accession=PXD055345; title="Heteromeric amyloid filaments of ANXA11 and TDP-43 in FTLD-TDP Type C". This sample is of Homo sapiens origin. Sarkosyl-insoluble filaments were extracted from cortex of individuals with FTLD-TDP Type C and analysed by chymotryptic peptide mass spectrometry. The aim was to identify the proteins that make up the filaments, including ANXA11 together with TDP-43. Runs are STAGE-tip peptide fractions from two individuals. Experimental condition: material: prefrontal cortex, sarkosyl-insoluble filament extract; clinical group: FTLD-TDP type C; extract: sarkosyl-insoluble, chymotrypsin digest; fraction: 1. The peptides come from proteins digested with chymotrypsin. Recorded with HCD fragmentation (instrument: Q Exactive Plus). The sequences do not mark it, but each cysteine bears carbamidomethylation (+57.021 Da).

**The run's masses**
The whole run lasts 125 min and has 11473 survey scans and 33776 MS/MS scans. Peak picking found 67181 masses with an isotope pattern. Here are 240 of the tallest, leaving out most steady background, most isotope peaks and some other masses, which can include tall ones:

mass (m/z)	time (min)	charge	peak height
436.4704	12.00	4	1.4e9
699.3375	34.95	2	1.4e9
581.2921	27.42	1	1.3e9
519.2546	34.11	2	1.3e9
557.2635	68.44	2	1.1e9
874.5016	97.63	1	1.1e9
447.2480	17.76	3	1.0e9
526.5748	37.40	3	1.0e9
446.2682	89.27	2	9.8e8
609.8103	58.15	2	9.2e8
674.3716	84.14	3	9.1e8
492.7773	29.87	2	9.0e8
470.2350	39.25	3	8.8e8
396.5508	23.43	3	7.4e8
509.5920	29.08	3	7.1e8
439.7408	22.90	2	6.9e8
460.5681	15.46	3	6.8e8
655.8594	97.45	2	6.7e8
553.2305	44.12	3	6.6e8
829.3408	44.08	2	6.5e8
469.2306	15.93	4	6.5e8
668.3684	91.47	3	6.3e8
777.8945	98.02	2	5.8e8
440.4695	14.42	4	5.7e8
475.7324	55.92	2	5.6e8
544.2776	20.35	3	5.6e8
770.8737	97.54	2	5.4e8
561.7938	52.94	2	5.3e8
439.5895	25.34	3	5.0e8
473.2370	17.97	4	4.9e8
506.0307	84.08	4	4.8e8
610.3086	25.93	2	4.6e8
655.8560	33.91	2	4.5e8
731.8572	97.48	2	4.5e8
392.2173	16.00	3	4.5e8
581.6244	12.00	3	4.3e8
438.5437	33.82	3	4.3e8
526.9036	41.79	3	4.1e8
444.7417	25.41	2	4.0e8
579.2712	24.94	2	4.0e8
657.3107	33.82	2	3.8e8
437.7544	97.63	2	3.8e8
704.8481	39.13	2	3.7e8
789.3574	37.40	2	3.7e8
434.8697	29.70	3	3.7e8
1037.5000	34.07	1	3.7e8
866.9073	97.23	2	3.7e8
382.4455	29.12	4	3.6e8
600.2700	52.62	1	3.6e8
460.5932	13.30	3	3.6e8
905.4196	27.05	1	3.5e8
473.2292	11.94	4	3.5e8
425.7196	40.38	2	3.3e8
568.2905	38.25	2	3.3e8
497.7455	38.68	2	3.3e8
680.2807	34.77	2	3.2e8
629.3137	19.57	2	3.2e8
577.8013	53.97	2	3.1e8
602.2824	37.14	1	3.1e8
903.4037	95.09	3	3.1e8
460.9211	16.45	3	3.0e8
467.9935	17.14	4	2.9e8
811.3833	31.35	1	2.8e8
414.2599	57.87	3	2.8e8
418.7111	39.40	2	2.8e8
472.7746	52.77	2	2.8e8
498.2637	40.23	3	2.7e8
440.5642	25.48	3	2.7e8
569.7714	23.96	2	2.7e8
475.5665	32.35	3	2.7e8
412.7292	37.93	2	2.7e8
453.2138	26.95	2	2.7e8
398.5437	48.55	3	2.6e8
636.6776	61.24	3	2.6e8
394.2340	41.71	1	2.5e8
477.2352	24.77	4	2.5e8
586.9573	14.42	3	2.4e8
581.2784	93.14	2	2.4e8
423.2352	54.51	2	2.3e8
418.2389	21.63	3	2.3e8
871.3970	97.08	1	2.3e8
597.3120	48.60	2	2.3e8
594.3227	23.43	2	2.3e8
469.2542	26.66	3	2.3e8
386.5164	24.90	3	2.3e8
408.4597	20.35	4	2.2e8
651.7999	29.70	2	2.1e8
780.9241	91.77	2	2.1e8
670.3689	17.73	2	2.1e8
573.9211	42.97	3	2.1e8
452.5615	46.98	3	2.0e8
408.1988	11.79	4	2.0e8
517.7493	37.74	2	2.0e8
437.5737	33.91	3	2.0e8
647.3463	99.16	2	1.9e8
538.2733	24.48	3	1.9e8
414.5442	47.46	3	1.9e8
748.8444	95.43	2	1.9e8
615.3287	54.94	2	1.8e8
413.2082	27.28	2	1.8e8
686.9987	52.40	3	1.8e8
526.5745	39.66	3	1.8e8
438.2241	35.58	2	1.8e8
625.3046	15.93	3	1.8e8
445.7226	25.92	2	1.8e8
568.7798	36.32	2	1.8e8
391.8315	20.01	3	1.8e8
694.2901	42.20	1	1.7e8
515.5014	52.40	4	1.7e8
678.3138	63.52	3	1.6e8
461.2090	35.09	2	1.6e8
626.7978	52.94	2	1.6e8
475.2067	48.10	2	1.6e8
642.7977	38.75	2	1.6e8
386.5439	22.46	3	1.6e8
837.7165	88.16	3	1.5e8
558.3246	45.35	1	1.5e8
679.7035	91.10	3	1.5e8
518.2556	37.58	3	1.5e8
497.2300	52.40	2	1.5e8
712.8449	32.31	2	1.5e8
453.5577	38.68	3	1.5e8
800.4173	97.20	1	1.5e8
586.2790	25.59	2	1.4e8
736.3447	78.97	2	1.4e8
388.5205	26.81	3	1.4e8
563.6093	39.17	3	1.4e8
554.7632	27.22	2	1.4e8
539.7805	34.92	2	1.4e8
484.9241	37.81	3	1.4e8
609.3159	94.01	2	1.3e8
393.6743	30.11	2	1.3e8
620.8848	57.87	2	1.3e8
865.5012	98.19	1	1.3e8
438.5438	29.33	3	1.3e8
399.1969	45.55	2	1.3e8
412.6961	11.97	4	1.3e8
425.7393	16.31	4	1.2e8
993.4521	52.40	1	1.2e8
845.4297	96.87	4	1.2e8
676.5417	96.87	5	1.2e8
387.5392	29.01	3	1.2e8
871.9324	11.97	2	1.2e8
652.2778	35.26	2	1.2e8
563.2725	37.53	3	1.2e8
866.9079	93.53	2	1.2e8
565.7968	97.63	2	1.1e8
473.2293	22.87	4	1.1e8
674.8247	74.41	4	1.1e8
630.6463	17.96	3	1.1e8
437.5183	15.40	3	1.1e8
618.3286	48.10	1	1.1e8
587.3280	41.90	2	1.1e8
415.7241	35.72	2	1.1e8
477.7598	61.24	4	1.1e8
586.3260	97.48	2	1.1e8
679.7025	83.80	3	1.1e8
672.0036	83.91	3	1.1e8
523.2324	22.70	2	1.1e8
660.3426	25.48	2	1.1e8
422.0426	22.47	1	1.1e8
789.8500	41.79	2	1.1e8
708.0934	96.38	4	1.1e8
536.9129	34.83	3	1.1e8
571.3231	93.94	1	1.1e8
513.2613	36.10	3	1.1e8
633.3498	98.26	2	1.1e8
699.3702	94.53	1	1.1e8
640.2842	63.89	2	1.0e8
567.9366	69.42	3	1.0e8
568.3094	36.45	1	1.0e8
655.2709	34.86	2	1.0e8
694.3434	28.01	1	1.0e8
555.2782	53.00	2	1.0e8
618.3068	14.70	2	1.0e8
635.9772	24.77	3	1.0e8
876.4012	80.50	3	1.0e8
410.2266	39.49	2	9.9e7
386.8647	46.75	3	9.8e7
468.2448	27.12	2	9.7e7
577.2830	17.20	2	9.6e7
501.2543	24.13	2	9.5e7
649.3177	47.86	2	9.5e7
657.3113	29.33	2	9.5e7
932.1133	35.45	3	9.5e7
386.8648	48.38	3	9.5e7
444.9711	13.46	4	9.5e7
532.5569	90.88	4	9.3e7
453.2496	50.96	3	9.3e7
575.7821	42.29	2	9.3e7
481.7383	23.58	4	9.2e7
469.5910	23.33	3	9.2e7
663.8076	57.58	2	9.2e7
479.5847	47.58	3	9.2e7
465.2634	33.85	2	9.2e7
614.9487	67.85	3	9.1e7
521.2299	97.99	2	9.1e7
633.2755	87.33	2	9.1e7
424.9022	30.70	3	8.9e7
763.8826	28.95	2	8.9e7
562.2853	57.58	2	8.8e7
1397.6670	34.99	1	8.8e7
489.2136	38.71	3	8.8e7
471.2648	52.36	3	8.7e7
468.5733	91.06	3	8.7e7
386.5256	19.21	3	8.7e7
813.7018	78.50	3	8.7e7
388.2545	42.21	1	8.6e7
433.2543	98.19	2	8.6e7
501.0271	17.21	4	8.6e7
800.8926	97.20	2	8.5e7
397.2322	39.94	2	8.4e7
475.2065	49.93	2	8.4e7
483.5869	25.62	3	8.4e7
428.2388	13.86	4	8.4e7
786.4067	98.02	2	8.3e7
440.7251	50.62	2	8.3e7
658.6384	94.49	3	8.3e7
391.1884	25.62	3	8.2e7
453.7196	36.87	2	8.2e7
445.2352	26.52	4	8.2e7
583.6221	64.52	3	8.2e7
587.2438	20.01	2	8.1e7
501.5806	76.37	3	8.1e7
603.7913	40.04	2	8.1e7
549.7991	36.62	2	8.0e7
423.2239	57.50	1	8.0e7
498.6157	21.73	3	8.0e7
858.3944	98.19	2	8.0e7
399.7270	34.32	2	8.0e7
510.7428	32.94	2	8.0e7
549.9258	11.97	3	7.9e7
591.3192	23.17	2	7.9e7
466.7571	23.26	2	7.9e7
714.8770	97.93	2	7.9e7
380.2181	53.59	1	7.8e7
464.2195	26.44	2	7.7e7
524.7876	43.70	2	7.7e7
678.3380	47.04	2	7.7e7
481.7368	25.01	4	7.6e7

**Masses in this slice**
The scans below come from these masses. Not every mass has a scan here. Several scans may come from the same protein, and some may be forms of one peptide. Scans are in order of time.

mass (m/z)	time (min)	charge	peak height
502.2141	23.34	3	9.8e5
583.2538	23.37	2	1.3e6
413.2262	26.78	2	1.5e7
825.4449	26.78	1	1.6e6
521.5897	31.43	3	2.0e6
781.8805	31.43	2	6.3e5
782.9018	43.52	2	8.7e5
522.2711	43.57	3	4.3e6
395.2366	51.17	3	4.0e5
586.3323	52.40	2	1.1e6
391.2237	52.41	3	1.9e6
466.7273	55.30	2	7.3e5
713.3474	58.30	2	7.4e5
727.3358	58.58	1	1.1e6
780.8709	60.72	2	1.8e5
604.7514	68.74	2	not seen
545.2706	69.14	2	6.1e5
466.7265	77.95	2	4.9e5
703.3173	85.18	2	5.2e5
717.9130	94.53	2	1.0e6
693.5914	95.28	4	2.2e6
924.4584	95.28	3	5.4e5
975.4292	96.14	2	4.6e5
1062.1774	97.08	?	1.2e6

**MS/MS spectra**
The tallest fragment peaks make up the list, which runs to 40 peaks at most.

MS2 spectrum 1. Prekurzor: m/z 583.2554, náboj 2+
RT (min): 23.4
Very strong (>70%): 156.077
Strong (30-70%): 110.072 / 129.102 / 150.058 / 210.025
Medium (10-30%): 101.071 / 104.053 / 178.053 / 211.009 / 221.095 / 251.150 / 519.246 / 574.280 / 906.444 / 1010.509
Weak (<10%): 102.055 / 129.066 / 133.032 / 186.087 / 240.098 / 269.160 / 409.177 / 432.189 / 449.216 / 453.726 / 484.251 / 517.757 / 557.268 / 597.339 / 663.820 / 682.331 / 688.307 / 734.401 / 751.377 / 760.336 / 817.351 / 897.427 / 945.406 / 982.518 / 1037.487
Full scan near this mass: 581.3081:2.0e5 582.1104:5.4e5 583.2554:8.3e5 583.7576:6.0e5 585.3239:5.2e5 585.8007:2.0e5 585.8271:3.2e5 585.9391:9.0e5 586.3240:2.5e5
Identified fragments: 150.058 = y1 +M | 221.095 = y2 +A | 186.087 = b2 +AN | 557.268 = b5 +KQD | 688.307 = b6 +M | 817.351 = b7 +E | 409.177 = b7++ | 945.406 = b8 +Q | 101.071 = immonium Q | 102.055 = immonium E | 104.053 = immonium M
Best hit: ANKQDMEQAM
Match probability: 90%
From: ADP-ribosylation factor-like protein 1 (ARL1, P40616)

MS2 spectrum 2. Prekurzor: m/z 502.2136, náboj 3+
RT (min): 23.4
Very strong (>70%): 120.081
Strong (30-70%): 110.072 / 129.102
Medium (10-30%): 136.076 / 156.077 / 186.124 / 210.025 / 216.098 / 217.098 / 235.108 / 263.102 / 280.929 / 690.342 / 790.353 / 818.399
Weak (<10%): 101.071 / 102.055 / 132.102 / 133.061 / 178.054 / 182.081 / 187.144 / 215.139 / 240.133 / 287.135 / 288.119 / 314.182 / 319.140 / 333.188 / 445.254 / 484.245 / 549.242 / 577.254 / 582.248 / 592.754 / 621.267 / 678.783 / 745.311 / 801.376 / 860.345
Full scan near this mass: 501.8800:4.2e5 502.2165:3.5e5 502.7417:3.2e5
Identified fragments: 182.081 = y1 +Y | 319.140 = y2 +H | 549.242 = y10++ | 592.754 = y11++ +S | 621.267 = y12++ +G | 678.783 = y13++ +D | 263.102 = b2 +FD | 235.108 = a2 | 102.055 = immonium E | 110.072 = immonium H | 120.081 = immonium F | 136.076 = immonium Y
Best hit: FDGSGGNNHAVEHY as its M+1 isotope
Match probability: 90%
From: Ubiquitin carboxyl-terminal hydrolase 5 (USP5, P45974)

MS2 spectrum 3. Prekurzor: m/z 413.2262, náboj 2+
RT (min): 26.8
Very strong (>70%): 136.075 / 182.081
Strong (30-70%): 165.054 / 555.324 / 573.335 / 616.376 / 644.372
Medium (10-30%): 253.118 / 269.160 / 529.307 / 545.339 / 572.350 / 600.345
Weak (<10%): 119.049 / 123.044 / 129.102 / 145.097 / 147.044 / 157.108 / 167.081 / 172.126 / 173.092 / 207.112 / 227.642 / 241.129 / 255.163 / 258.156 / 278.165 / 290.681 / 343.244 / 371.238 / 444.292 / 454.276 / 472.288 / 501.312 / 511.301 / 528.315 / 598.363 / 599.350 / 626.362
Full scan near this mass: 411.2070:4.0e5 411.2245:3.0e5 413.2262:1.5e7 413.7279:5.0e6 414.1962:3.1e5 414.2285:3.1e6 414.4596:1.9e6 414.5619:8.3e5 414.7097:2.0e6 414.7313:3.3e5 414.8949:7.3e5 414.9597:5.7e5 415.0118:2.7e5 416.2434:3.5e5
Identified fragments: 182.081 = y1 +Y | 253.118 = y2 +A | 258.156 = b2 +RT | 371.238 = b3 +I | 472.288 = b4 +T | 573.335 = b5 +T | 644.372 = b6 +A | 241.129 = b2-NH3 | 454.276 = b4-H2O | 227.642 = b4-H2O++ | 555.324 = b5-H2O | 278.165 = b5-H2O++ | 626.362 = b6-H2O | 343.244 = a3 | 444.292 = a4 | 545.339 = a5 | 616.376 = a6 | 145.097 = internal-TA-CO | 173.092 = internal-TA | 136.075 = immonium Y
Best hit: RTITTAY
Match probability: 99%
From: Ras-related protein Rab-3A (RAB3A, P20336) (or a close relative)

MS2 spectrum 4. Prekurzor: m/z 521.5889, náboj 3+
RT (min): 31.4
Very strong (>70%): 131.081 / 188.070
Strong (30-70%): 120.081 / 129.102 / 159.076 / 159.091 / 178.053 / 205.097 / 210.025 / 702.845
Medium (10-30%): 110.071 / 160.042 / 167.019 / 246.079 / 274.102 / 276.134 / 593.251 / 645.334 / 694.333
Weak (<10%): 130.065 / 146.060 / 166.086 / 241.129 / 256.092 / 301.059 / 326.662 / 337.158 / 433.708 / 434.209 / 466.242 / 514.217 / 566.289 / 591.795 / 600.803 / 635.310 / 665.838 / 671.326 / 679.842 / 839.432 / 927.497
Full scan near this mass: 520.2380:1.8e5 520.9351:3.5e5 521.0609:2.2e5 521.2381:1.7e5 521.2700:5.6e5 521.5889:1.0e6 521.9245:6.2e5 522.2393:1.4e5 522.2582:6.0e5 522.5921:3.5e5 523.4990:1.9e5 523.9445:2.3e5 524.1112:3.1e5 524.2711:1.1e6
Identified fragments: 205.097 = y1 +W | 276.134 = y2 +A | 566.289 = y9++ | 645.334 = y11++ +SA | 702.845 = y12++ +D | 159.076 = b2 +SA | 274.102 = b3 +D | 679.842 = b13++ | 694.333 = y12-NH3++ | 256.092 = b3-H2O | 635.310 = b12-H2O++ | 671.326 = b13-NH3++ | 131.081 = a2 | 159.091 = immonium W
Best hit: SADSASRKQEVQAW
Match probability: 90%
From: Ubiquitin carboxyl-terminal hydrolase 5 (USP5, P45974)

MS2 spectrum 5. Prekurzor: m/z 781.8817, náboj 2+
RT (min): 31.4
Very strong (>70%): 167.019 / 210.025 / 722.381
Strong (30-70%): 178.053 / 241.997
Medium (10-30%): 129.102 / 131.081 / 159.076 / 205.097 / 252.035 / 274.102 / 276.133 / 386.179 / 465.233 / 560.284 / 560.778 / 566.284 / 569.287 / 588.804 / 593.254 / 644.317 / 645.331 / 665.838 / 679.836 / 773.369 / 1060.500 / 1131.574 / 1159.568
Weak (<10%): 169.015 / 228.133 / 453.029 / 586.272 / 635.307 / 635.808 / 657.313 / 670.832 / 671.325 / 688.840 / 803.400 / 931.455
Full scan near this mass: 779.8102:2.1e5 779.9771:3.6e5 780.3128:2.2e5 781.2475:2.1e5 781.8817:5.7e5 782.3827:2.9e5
The same neutral mass as scan 4, in a different charge state and at about the same time. The peaks in common include scan 4's b2, b3, b13++, y1, y2 and y11++.
Identified fragments: 205.097 = y1 +W | 276.133 = y2 +A | 645.331 = y11++ | 159.076 = b2 +SA | 274.102 = b3 +D | 803.400 = b8 | 931.455 = b9 +Q | 1060.500 = b10 +E | 1159.568 = b11 +V | 644.317 = b12++ +Q | 679.836 = b13++ +A | 386.179 = y3-H2O | 635.307 = b12-H2O++ | 635.808 = b12-NH3++ | 670.832 = b13-H2O++ | 671.325 = b13-NH3++ | 131.081 = a2 | 1131.574 = a11 | 773.369 = prec-NH3++
Best hit: SADSASRKQEVQAW
Match probability: 99%
From: Ubiquitin carboxyl-terminal hydrolase 5 (USP5, P45974)

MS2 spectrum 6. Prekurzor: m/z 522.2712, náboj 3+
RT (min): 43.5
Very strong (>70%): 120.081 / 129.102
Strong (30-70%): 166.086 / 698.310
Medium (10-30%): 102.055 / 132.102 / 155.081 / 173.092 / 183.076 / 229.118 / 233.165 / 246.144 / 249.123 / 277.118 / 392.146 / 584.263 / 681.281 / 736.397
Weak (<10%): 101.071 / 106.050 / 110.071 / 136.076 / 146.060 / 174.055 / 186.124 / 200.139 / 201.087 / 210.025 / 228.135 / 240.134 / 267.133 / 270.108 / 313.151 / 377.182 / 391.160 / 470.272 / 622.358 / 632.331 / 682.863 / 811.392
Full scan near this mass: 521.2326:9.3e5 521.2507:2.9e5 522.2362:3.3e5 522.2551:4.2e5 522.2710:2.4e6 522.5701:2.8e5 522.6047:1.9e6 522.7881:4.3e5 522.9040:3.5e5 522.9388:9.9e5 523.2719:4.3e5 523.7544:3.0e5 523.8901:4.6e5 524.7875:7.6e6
Identified fragments: 166.086 = y1 +F | 267.133 = y2 +T | 622.358 = y5 +VKQ | 736.397 = y6 +N | 682.863 = y12++ | 201.087 = b2 +EA | 249.123 = y2-H2O | 377.182 = y3-H2O | 183.076 = b2-H2O | 270.108 = b3-H2O | 584.263 = b6-H2O | 698.310 = b7-H2O | 811.392 = b8-H2O | 102.055 = a1 | 173.092 = a2 | 200.139 = internal-AK | 228.135 = internal-NI | 470.272 = internal-NVKQ | 101.071 = immonium Q | 120.081 = immonium F
Best hit: EASAKDNINVKQTF
Match probability: 90%
From: Ras-related protein Rab-3A (RAB3A, P20336)

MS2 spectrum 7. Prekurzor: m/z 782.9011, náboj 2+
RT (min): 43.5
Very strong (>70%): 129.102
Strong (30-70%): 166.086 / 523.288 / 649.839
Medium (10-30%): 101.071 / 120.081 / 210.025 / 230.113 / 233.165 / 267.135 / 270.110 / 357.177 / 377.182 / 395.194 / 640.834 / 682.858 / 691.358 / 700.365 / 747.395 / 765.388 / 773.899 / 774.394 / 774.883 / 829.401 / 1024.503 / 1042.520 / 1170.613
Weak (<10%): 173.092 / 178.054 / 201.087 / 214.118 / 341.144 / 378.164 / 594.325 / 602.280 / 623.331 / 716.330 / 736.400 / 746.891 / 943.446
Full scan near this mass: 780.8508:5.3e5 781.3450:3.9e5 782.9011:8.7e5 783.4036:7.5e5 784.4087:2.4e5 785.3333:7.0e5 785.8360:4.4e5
The same neutral mass as scan 6, in a different charge state and at about the same time. The peaks in common include scan 6's b2, y1, y2, y6 and y12++.
Identified fragments: 166.086 = y1 +F | 267.135 = y2 +T | 395.194 = y3 +Q | 523.288 = y4 +K | 736.400 = y6 +NV | 682.858 = y12++ | 201.087 = b2 +EA | 602.280 = b6 | 716.330 = b7 +N | 829.401 = b8 +I | 943.446 = b9 +N | 1042.520 = b10 +V | 1170.613 = b11 +K | 649.839 = b12++ +Q | 700.365 = b13++ +T | 377.182 = y3-H2O | 378.164 = y3-NH3 | 270.110 = b3-H2O | 341.144 = b4-H2O | 1024.503 = b10-H2O | 640.834 = b12-H2O++ | 691.358 = b13-H2O++ | 173.092 = a2 | 773.899 = prec-H2O++ | 774.394 = prec-NH3++ | 214.118 = internal-NV | 230.113 = internal-QT | 101.071 = immonium Q | 120.081 = immonium F
Best hit: EASAKDNINVKQTF
Match probability: 99%
From: Ras-related protein Rab-3A (RAB3A, P20336)

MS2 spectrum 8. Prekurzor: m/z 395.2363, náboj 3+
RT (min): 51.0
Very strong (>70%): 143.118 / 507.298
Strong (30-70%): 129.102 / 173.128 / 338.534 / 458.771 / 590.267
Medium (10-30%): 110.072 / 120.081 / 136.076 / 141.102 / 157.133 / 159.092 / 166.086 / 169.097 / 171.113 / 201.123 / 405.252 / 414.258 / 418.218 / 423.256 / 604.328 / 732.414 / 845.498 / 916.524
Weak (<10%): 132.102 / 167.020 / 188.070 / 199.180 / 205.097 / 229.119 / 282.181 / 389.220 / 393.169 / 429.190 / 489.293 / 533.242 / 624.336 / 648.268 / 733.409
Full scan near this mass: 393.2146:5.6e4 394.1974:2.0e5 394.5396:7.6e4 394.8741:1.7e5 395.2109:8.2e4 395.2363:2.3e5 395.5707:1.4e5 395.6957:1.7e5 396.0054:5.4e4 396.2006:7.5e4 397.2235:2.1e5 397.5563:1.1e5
Identified fragments: 205.097 = y1 +W | 489.293 = y3 +RK | 732.414 = y5 +KD | 845.498 = y6 +L | 423.256 = y6++ | 458.771 = y7++ +A | 507.298 = y8++ +P | 338.534 = y8+++ | 171.113 = b2 +GL | 282.181 = b6-NH3++ | 143.118 = a2 | 141.102 = internal-PA-CO | 169.097 = internal-PA | 159.092 = immonium W
Best hit: GLPALKDRKW
Match probability: 99%
From: ADP-ribosylation factor-like protein 1 (ARL1, P40616)

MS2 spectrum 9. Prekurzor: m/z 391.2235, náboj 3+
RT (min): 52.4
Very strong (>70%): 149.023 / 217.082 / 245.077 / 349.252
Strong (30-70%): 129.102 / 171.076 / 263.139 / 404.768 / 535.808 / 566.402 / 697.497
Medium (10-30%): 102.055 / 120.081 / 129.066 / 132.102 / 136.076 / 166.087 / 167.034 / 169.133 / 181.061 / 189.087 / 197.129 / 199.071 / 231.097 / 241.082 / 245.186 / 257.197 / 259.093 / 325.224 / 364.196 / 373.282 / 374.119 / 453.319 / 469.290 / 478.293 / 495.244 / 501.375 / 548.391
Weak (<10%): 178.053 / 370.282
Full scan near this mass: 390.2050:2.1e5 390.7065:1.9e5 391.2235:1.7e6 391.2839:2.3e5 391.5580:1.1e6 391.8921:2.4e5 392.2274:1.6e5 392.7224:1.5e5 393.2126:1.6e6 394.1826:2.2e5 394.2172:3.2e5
Identified fragments: 132.102 = y1 +L | 245.186 = y2 +L | 373.282 = y3 +K | 501.375 = y4 +K | 697.497 = y6 +PV | 349.252 = y6++ | 478.293 = y8++ +EE | 535.808 = y9++ +D | 217.082 = b2 +TD | 404.768 = y7-H2O++ | 469.290 = y8-H2O++ | 199.071 = b2-H2O | 189.087 = a2 | 169.133 = internal-PV-CO | 197.129 = internal-PV | 231.097 = internal-EE-CO | 241.082 = internal-EE-H2O | 245.077 = internal-DE | 257.197 = internal-KK | 259.093 = internal-EE | 325.224 = internal-PVK | 370.282 = internal-KKL | 374.119 = internal-DEE | 453.319 = internal-PVKK | 566.402 = internal-PVKKL | 102.055 = immonium E
Best hit: TDEEPVKKLL
Match probability: 99%
From: Heterogeneous nuclear ribonucleoprotein D-like (HNRNPDL, O14979)

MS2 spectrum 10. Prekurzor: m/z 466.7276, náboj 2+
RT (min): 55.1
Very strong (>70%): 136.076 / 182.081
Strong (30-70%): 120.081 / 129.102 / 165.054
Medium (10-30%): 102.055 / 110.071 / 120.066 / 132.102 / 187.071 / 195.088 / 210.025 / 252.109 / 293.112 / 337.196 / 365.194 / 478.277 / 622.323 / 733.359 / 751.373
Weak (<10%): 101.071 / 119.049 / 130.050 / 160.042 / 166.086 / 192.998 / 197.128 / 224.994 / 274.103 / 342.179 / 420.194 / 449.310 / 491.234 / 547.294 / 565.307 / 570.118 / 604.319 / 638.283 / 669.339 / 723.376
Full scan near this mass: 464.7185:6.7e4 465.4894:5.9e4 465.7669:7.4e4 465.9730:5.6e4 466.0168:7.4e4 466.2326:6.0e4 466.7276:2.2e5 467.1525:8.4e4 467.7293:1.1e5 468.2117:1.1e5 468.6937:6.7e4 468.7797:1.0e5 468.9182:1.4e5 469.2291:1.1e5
Identified fragments: 182.081 = y1 +Y | 195.088 = b2 +GH | 252.109 = b3 +G | 365.194 = b4 +L | 478.277 = b5 +L | 565.307 = b6 +S | 751.373 = b8 +GE | 293.112 = y2-H2O | 547.294 = b6-H2O | 604.319 = b7-H2O | 733.359 = b8-H2O | 337.196 = a4 | 723.376 = a8 | 187.071 = internal-GE | 274.103 = internal-SGE | 102.055 = immonium E | 110.071 = immonium H | 136.076 = immonium Y
Best hit: GHGLLSGEY
Match probability: 99%
From: Ubiquitin carboxyl-terminal hydrolase 5 (USP5, P45974)

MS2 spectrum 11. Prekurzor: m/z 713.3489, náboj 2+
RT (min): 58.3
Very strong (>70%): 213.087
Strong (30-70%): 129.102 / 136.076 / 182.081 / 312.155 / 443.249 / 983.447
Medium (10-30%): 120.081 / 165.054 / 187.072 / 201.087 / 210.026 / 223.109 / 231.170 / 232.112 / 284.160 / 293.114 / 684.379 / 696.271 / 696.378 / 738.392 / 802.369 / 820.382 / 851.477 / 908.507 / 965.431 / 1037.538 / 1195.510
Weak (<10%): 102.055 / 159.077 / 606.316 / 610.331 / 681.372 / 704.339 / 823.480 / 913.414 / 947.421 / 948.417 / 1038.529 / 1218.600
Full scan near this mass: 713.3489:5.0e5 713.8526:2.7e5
Identified fragments: 231.170 = y2 +VL | 443.249 = y4 +PD | 606.316 = y5 +Y | 820.382 = b9 | 983.447 = b10 +Y | 1195.510 = b12 +PD | 802.369 = b9-H2O | 965.431 = b10-H2O | 704.339 = prec-H2O++ | 312.155 = internal-PDV | 136.076 = immonium Y
Best hit: GNTKSSGTSYPDVL
Match probability: 60%
Alternative assignments: something else (prob. 40%)
From: Serine protease 1 (PRSS1, P00760, Bos taurus), a common contaminant, if the peptide is right

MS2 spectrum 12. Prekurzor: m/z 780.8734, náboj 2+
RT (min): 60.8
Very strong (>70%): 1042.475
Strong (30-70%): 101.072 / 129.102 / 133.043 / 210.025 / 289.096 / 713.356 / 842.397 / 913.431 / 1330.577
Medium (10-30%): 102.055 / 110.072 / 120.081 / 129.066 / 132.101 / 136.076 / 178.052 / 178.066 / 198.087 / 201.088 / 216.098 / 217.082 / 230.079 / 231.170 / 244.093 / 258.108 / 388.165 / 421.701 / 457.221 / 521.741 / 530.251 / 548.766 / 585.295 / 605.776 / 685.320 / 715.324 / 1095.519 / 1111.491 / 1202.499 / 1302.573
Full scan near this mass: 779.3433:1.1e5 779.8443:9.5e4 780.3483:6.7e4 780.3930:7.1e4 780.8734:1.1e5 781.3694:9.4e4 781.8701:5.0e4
Identified fragments: 132.101 = y1 +L | 231.170 = y2 +V | 585.295 = b5 | 713.356 = b6 +Q | 842.397 = b7 +E | 421.701 = b7++ | 913.431 = b8 +A | 457.221 = b8++ | 1042.475 = b9 +E | 521.741 = b9++ | 1202.499 = b10 +C | 715.324 = b12++ +QV | 201.088 = internal-EA | 258.108 = internal-QE | 289.096 = internal-CQ | 388.165 = internal-CQV | 101.072 = immonium Q | 102.055 = immonium E | 133.043 = immonium C(cam)
Best hit: RLDEAQEAECQVL
Match probability: 90%
From: Serine/threonine-protein kinase TAO1 (TAOK1, Q7L7X3)

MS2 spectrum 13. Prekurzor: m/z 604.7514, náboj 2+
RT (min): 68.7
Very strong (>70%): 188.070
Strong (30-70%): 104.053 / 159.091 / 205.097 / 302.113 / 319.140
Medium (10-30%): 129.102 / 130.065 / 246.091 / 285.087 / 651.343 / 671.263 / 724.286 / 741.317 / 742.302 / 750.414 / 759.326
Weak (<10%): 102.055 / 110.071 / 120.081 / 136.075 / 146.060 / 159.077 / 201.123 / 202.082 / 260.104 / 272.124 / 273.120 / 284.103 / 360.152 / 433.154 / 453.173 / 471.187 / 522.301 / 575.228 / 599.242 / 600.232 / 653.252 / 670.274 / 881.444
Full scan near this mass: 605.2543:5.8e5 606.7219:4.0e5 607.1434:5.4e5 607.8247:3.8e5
Identified fragments: 205.097 = y1 +W | 319.140 = y2 +N | 159.077 = b2 +TG | 273.120 = b3 +N | 360.152 = b4 +S | 759.326 = b9 | 302.113 = y2-NH3 | 433.154 = y3-NH3 | 575.228 = y5-NH3 | 471.187 = b6-NH3 | 599.242 = b7-H2O | 600.232 = b7-NH3 | 670.274 = b8-H2O | 671.263 = b8-NH3 | 741.317 = b9-H2O | 742.302 = b9-NH3 | 202.082 = internal-NS | 246.091 = internal-MN | 272.124 = internal-AEA | 102.055 = immonium E | 104.053 = immonium M | 159.091 = immonium W
Best hit: TGNSGAEAAMNW
Match probability: 99%
From: Ubiquitin carboxyl-terminal hydrolase 5 (USP5, P45974)

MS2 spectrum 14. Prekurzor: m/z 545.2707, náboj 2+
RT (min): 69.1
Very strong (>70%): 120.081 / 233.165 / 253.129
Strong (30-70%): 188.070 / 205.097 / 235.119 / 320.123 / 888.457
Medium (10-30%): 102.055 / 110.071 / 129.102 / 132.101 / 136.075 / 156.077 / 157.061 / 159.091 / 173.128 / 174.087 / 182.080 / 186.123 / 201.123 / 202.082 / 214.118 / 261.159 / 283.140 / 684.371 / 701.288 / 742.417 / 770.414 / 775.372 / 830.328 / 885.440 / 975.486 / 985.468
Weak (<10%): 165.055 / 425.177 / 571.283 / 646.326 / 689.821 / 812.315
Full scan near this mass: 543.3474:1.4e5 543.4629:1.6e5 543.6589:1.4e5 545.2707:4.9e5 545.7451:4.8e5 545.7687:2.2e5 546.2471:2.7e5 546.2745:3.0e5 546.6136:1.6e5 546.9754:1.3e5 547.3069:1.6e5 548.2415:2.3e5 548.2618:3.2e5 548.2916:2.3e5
Identified fragments: 205.097 = y1 +W | 320.123 = y2 +D | 646.326 = y5 +RAV | 775.372 = y6 +E | 888.457 = y7 +L | 975.486 = y8 +S | 202.082 = b2 +NS | 770.414 = b7 | 885.440 = b8 +D | 174.087 = a2 | 742.417 = a7 | 102.055 = immonium E | 159.091 = immonium W
Best hit: NSLERAVDW
Match probability: 99%
From: Ubiquitin carboxyl-terminal hydrolase 5 (USP5, P45974)

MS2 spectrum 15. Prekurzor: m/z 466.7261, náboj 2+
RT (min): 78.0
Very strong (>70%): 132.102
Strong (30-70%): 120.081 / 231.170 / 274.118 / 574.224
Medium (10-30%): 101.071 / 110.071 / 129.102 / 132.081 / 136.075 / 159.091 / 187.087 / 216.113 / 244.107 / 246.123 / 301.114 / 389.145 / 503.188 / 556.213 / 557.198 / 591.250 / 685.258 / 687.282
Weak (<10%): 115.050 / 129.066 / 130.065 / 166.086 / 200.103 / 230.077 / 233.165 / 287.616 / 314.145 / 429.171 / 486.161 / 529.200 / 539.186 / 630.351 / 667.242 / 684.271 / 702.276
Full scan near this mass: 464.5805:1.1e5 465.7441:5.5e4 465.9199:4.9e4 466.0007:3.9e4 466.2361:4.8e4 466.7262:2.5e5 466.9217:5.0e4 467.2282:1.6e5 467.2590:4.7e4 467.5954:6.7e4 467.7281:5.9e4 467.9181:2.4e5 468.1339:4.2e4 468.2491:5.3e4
Identified fragments: 132.102 = y1 +L | 231.170 = y2 +V | 274.118 = b2 +SW | 389.145 = b3 +D | 503.188 = b4 +N | 574.224 = b5 +A | 702.276 = b6 +Q | 486.161 = b4-NH3 | 556.213 = b5-H2O | 557.198 = b5-NH3 | 684.271 = b6-H2O | 685.258 = b6-NH3 | 246.123 = a2 | 200.103 = internal-AQ | 230.077 = internal-DN | 301.114 = internal-DNA | 314.145 = internal-NAQ | 429.171 = internal-DNAQ | 101.071 = immonium Q | 159.091 = immonium W
Best hit: SWDNAQVL
Match probability: 70%
Alternative assignments: SWDNAQVI (prob. 25%)
From: Ras-related protein Rab-3A (RAB3A, P20336) (or a close relative)

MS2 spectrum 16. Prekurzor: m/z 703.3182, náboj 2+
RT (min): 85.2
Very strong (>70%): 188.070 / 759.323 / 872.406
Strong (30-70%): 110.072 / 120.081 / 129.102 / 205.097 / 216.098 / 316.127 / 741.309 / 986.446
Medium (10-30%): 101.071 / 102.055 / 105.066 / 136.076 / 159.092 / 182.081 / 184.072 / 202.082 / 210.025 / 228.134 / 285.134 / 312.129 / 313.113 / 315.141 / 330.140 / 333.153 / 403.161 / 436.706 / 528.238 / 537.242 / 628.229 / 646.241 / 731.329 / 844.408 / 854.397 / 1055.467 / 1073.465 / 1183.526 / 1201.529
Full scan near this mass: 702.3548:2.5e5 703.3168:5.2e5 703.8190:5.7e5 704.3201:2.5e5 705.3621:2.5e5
Identified fragments: 205.097 = y1 +W | 333.153 = y2 +Q | 285.134 = b2 +HF | 646.241 = b6 | 759.323 = b7 +L | 872.406 = b8 +I | 436.706 = b8++ | 986.446 = b9 +N | 1073.465 = b10 +S | 537.242 = b10++ | 1201.529 = b11 +Q | 316.127 = y2-NH3 | 403.161 = y3-NH3 | 628.229 = b6-H2O | 741.309 = b7-H2O | 854.397 = b8-H2O | 1055.467 = b10-H2O | 528.238 = b10-H2O++ | 1183.526 = b11-H2O | 731.329 = a7 | 844.408 = a8 | 184.072 = internal-NS-H2O | 202.082 = internal-NS | 216.098 = internal-SQ | 228.134 = internal-IN | 312.129 = internal-NSQ-H2O | 330.140 = internal-NSQ | 101.071 = immonium Q | 110.072 = immonium H | 120.081 = immonium F | 159.092 = immonium W
Best hit: HFCGGSLINSQW
Match probability: 99%
From: Serine protease 1 (PRSS1, P00760, Bos taurus), a common contaminant

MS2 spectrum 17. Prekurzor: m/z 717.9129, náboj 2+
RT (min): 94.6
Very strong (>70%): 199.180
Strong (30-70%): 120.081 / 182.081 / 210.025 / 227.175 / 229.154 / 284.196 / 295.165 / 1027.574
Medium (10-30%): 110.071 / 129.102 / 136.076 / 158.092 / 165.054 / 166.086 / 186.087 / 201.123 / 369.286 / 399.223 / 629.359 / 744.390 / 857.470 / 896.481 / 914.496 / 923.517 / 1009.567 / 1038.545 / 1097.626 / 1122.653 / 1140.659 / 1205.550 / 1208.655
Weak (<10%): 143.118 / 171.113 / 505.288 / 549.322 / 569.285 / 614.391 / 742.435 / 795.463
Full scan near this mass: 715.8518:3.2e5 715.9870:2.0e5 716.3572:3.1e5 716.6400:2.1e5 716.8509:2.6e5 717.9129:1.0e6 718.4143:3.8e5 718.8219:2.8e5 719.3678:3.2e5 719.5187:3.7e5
Identified fragments: 182.081 = y1 +Y | 295.165 = y2 +L | 795.463 = y7 | 923.517 = y9 +GA | 1038.545 = y10 +D | 1208.655 = y12 +GL | 227.175 = b2 +IL | 284.196 = b3 +G | 1027.574 = b11 | 1140.659 = b12 +I | 1009.567 = b11-H2O | 505.288 = b11-H2O++ | 1122.653 = b12-H2O | 199.180 = a2 | 143.118 = internal-LG-CO | 171.113 = internal-LG | 186.087 = internal-GAG | 399.223 = internal-LGLD | 136.076 = immonium Y
Best hit: ILGLDGAGKTTILY
Match probability: 99%
From: ADP-ribosylation factor-like protein 1 (ARL1, P40616)

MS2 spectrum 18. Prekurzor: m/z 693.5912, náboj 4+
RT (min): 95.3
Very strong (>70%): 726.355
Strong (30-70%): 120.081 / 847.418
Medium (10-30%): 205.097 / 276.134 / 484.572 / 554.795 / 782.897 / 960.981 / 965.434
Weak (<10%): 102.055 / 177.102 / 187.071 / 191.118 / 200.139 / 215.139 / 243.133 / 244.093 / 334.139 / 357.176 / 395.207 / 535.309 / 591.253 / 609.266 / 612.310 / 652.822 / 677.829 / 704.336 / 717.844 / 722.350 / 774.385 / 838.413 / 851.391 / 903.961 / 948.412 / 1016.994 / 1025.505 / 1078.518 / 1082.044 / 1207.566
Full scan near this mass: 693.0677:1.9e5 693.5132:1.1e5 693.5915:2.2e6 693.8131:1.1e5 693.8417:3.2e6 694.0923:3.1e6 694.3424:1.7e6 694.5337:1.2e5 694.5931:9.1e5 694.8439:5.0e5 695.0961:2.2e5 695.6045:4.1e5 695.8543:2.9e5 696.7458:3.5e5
Identified fragments: 535.309 = y4 | 554.795 = y9++ | 612.310 = y10++ +D | 677.829 = y11++ +M | 726.355 = y12++ +P | 484.572 = y12+++ | 782.897 = y13++ +L | 847.418 = y14++ +E | 903.961 = y15++ +I | 960.981 = y16++ +N | 1025.505 = y17++ +E | 1082.044 = y18++ +I | 205.097 = b2 +FG | 276.134 = b3 +A | 609.266 = b6 +FGE | 722.350 = b7 +I | 851.391 = b8 +E | 965.434 = b9 +N | 1078.518 = b10 +I | 1207.566 = b11 +E | 717.844 = y12-NH3++ | 774.385 = y13-NH3++ | 838.413 = y14-H2O++ | 1016.994 = y17-NH3++ | 591.253 = b6-H2O | 704.336 = b7-H2O | 948.412 = b9-NH3 | 177.102 = a2 | 187.071 = internal-GE | 215.139 = internal-EI-CO | 243.133 = internal-EI | 244.093 = internal-EN | 334.139 = internal-FGE | 357.176 = internal-IEN | 102.055 = immonium E | 120.081 = immonium F
Best hit: FGAFGEIENIELPMDTKTNERRGF
Match probability: 99%
From: Heterogeneous nuclear ribonucleoprotein D-like (HNRNPDL, O14979)

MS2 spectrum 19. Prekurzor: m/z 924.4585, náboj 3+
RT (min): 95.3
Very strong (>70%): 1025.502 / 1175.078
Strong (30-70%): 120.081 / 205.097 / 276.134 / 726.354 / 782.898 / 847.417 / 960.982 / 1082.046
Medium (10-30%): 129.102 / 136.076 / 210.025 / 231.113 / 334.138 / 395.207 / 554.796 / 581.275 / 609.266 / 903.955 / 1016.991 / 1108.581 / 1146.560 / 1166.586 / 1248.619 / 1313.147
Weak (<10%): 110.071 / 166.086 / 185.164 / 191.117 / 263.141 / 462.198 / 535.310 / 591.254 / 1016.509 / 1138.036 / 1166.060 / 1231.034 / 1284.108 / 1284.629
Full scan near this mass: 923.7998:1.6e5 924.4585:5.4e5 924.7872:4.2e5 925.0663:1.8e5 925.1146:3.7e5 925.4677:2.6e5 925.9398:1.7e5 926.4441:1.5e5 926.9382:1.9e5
The same neutral mass as scan 18, at another charge and at about the same time. The peaks in common include scan 18's y9++, y12++, y13++, y14++, y15++, y16++, y17++ and y18++.
Identified fragments: 166.086 = y1 +F | 535.310 = y4 +RRG | 1108.581 = y9 | 554.796 = y9++ | 726.354 = y12++ +PMD | 782.898 = y13++ +L | 847.417 = y14++ +E | 903.955 = y15++ +I | 960.982 = y16++ +N | 1025.502 = y17++ +E | 1082.046 = y18++ +I | 1146.560 = y19++ +E | 1175.078 = y20++ +G | 1248.619 = y21++ +F | 205.097 = b2 +FG | 276.134 = b3 +A | 609.266 = b6 +FGE | 1016.991 = y17-NH3++ | 591.254 = b6-H2O | 581.275 = a6 | 334.138 = internal-FGE | 120.081 = immonium F
Best hit: FGAFGEIENIELPMDTKTNERRGF
Match probability: 90%
From: Heterogeneous nuclear ribonucleoprotein D-like (HNRNPDL, O14979)

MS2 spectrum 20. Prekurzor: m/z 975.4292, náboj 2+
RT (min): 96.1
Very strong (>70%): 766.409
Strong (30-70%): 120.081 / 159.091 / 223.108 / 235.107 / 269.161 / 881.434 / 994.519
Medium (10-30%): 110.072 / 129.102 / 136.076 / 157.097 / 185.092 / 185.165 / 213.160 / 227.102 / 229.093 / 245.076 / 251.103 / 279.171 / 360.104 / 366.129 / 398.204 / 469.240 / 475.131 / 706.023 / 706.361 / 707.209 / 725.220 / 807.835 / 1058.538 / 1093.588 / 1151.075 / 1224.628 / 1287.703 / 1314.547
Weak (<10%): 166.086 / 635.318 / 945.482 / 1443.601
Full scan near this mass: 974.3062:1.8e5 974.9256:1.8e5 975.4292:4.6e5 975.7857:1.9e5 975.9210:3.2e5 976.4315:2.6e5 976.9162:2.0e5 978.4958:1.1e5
Identified fragments: 269.161 = y2 +HL | 398.204 = y3 +E | 469.240 = y4 +A | 766.409 = y7 +PSL | 881.434 = y8 +D | 994.519 = y9 +L | 1093.588 = y10 +V | 1224.628 = y11 +M | 251.103 = b2 +SY | 366.129 = b3 +D | 725.220 = b6 +EDD | 707.209 = b6-H2O | 223.108 = a2 | 157.097 = internal-PS-CO | 185.092 = internal-PS | 185.165 = internal-VL-CO | 213.160 = internal-VL | 245.076 = internal-DE | 360.104 = internal-DED | 475.131 = internal-DEDD | 635.318 = internal-PSLAEH | 110.072 = immonium H | 136.076 = immonium Y
Best hit: SYDEDDMVLDPSLAEHL as its M+1 isotope
Match probability: 99%
From: Ubiquitin carboxyl-terminal hydrolase 5 (USP5, P45974)

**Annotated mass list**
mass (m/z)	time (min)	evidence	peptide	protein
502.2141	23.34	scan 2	FDGSGGNNHAVEHY as its M+1 isotope	USP5
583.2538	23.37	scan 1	ANKQDMEQAM	ARL1
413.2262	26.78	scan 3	RTITTAY	RAB3A (or a close relative)
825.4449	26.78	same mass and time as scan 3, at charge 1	RTITTAY	RAB3A (or a close relative)
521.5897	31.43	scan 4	SADSASRKQEVQAW	USP5
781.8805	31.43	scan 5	SADSASRKQEVQAW	USP5
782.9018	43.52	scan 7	EASAKDNINVKQTF	RAB3A
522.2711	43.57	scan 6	EASAKDNINVKQTF	RAB3A
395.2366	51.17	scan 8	GLPALKDRKW	ARL1
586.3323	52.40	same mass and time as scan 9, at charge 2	TDEEPVKKLL	HNRNPDL
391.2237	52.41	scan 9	TDEEPVKKLL	HNRNPDL
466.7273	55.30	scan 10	GHGLLSGEY	USP5
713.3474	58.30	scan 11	GNTKSSGTSYPDVL (uncertain)	PRSS1 of Bos taurus, a contaminant, if the peptide is right
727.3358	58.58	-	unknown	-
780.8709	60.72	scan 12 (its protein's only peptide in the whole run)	RLDEAQEAECQVL	TAOK1 (rests on one peptide)
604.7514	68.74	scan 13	TGNSGAEAAMNW	USP5
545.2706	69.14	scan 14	NSLERAVDW	USP5
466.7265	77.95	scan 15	SWDNAQVL (I or L uncertain)	RAB3A (or a close relative)
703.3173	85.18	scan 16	HFCGGSLINSQW	PRSS1 of Bos taurus, a contaminant
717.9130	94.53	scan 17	ILGLDGAGKTTILY	ARL1
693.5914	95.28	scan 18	FGAFGEIENIELPMDTKTNERRGF	HNRNPDL
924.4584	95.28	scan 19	FGAFGEIENIELPMDTKTNERRGF	HNRNPDL
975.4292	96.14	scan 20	SYDEDDMVLDPSLAEHL as its M+1 isotope	USP5
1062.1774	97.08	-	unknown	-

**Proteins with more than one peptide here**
- Scans 1, 8 and 17: 3 peptides of ADP-ribosylation factor-like protein 1 (ARL1, P40616). These scans cover residues 22-35, 125-134 and 144-153 of its 181 residues.
- Scans 2, 4, 5, 10, 13, 14 and 20: 6 peptides of Ubiquitin carboxyl-terminal hydrolase 5 (USP5, P45974). These scans cover residues 156-169, 224-237, 260-276, 381-389, 680-691 and 750-758 of its 858 residues.
- Scans 3, 6, 7 and 15: 3 peptides of Ras-related protein Rab-3A (RAB3A, P20336). These scans cover residues 85-91, 124-131 and 163-176 of its 220 residues. 2 of the peptides could also come from a close relative.
- Scans 9, 18 and 19: 2 peptides of Heterogeneous nuclear ribonucleoprotein D-like (HNRNPDL, O14979). These scans cover residues 253-276 and 282-291 of its 420 residues.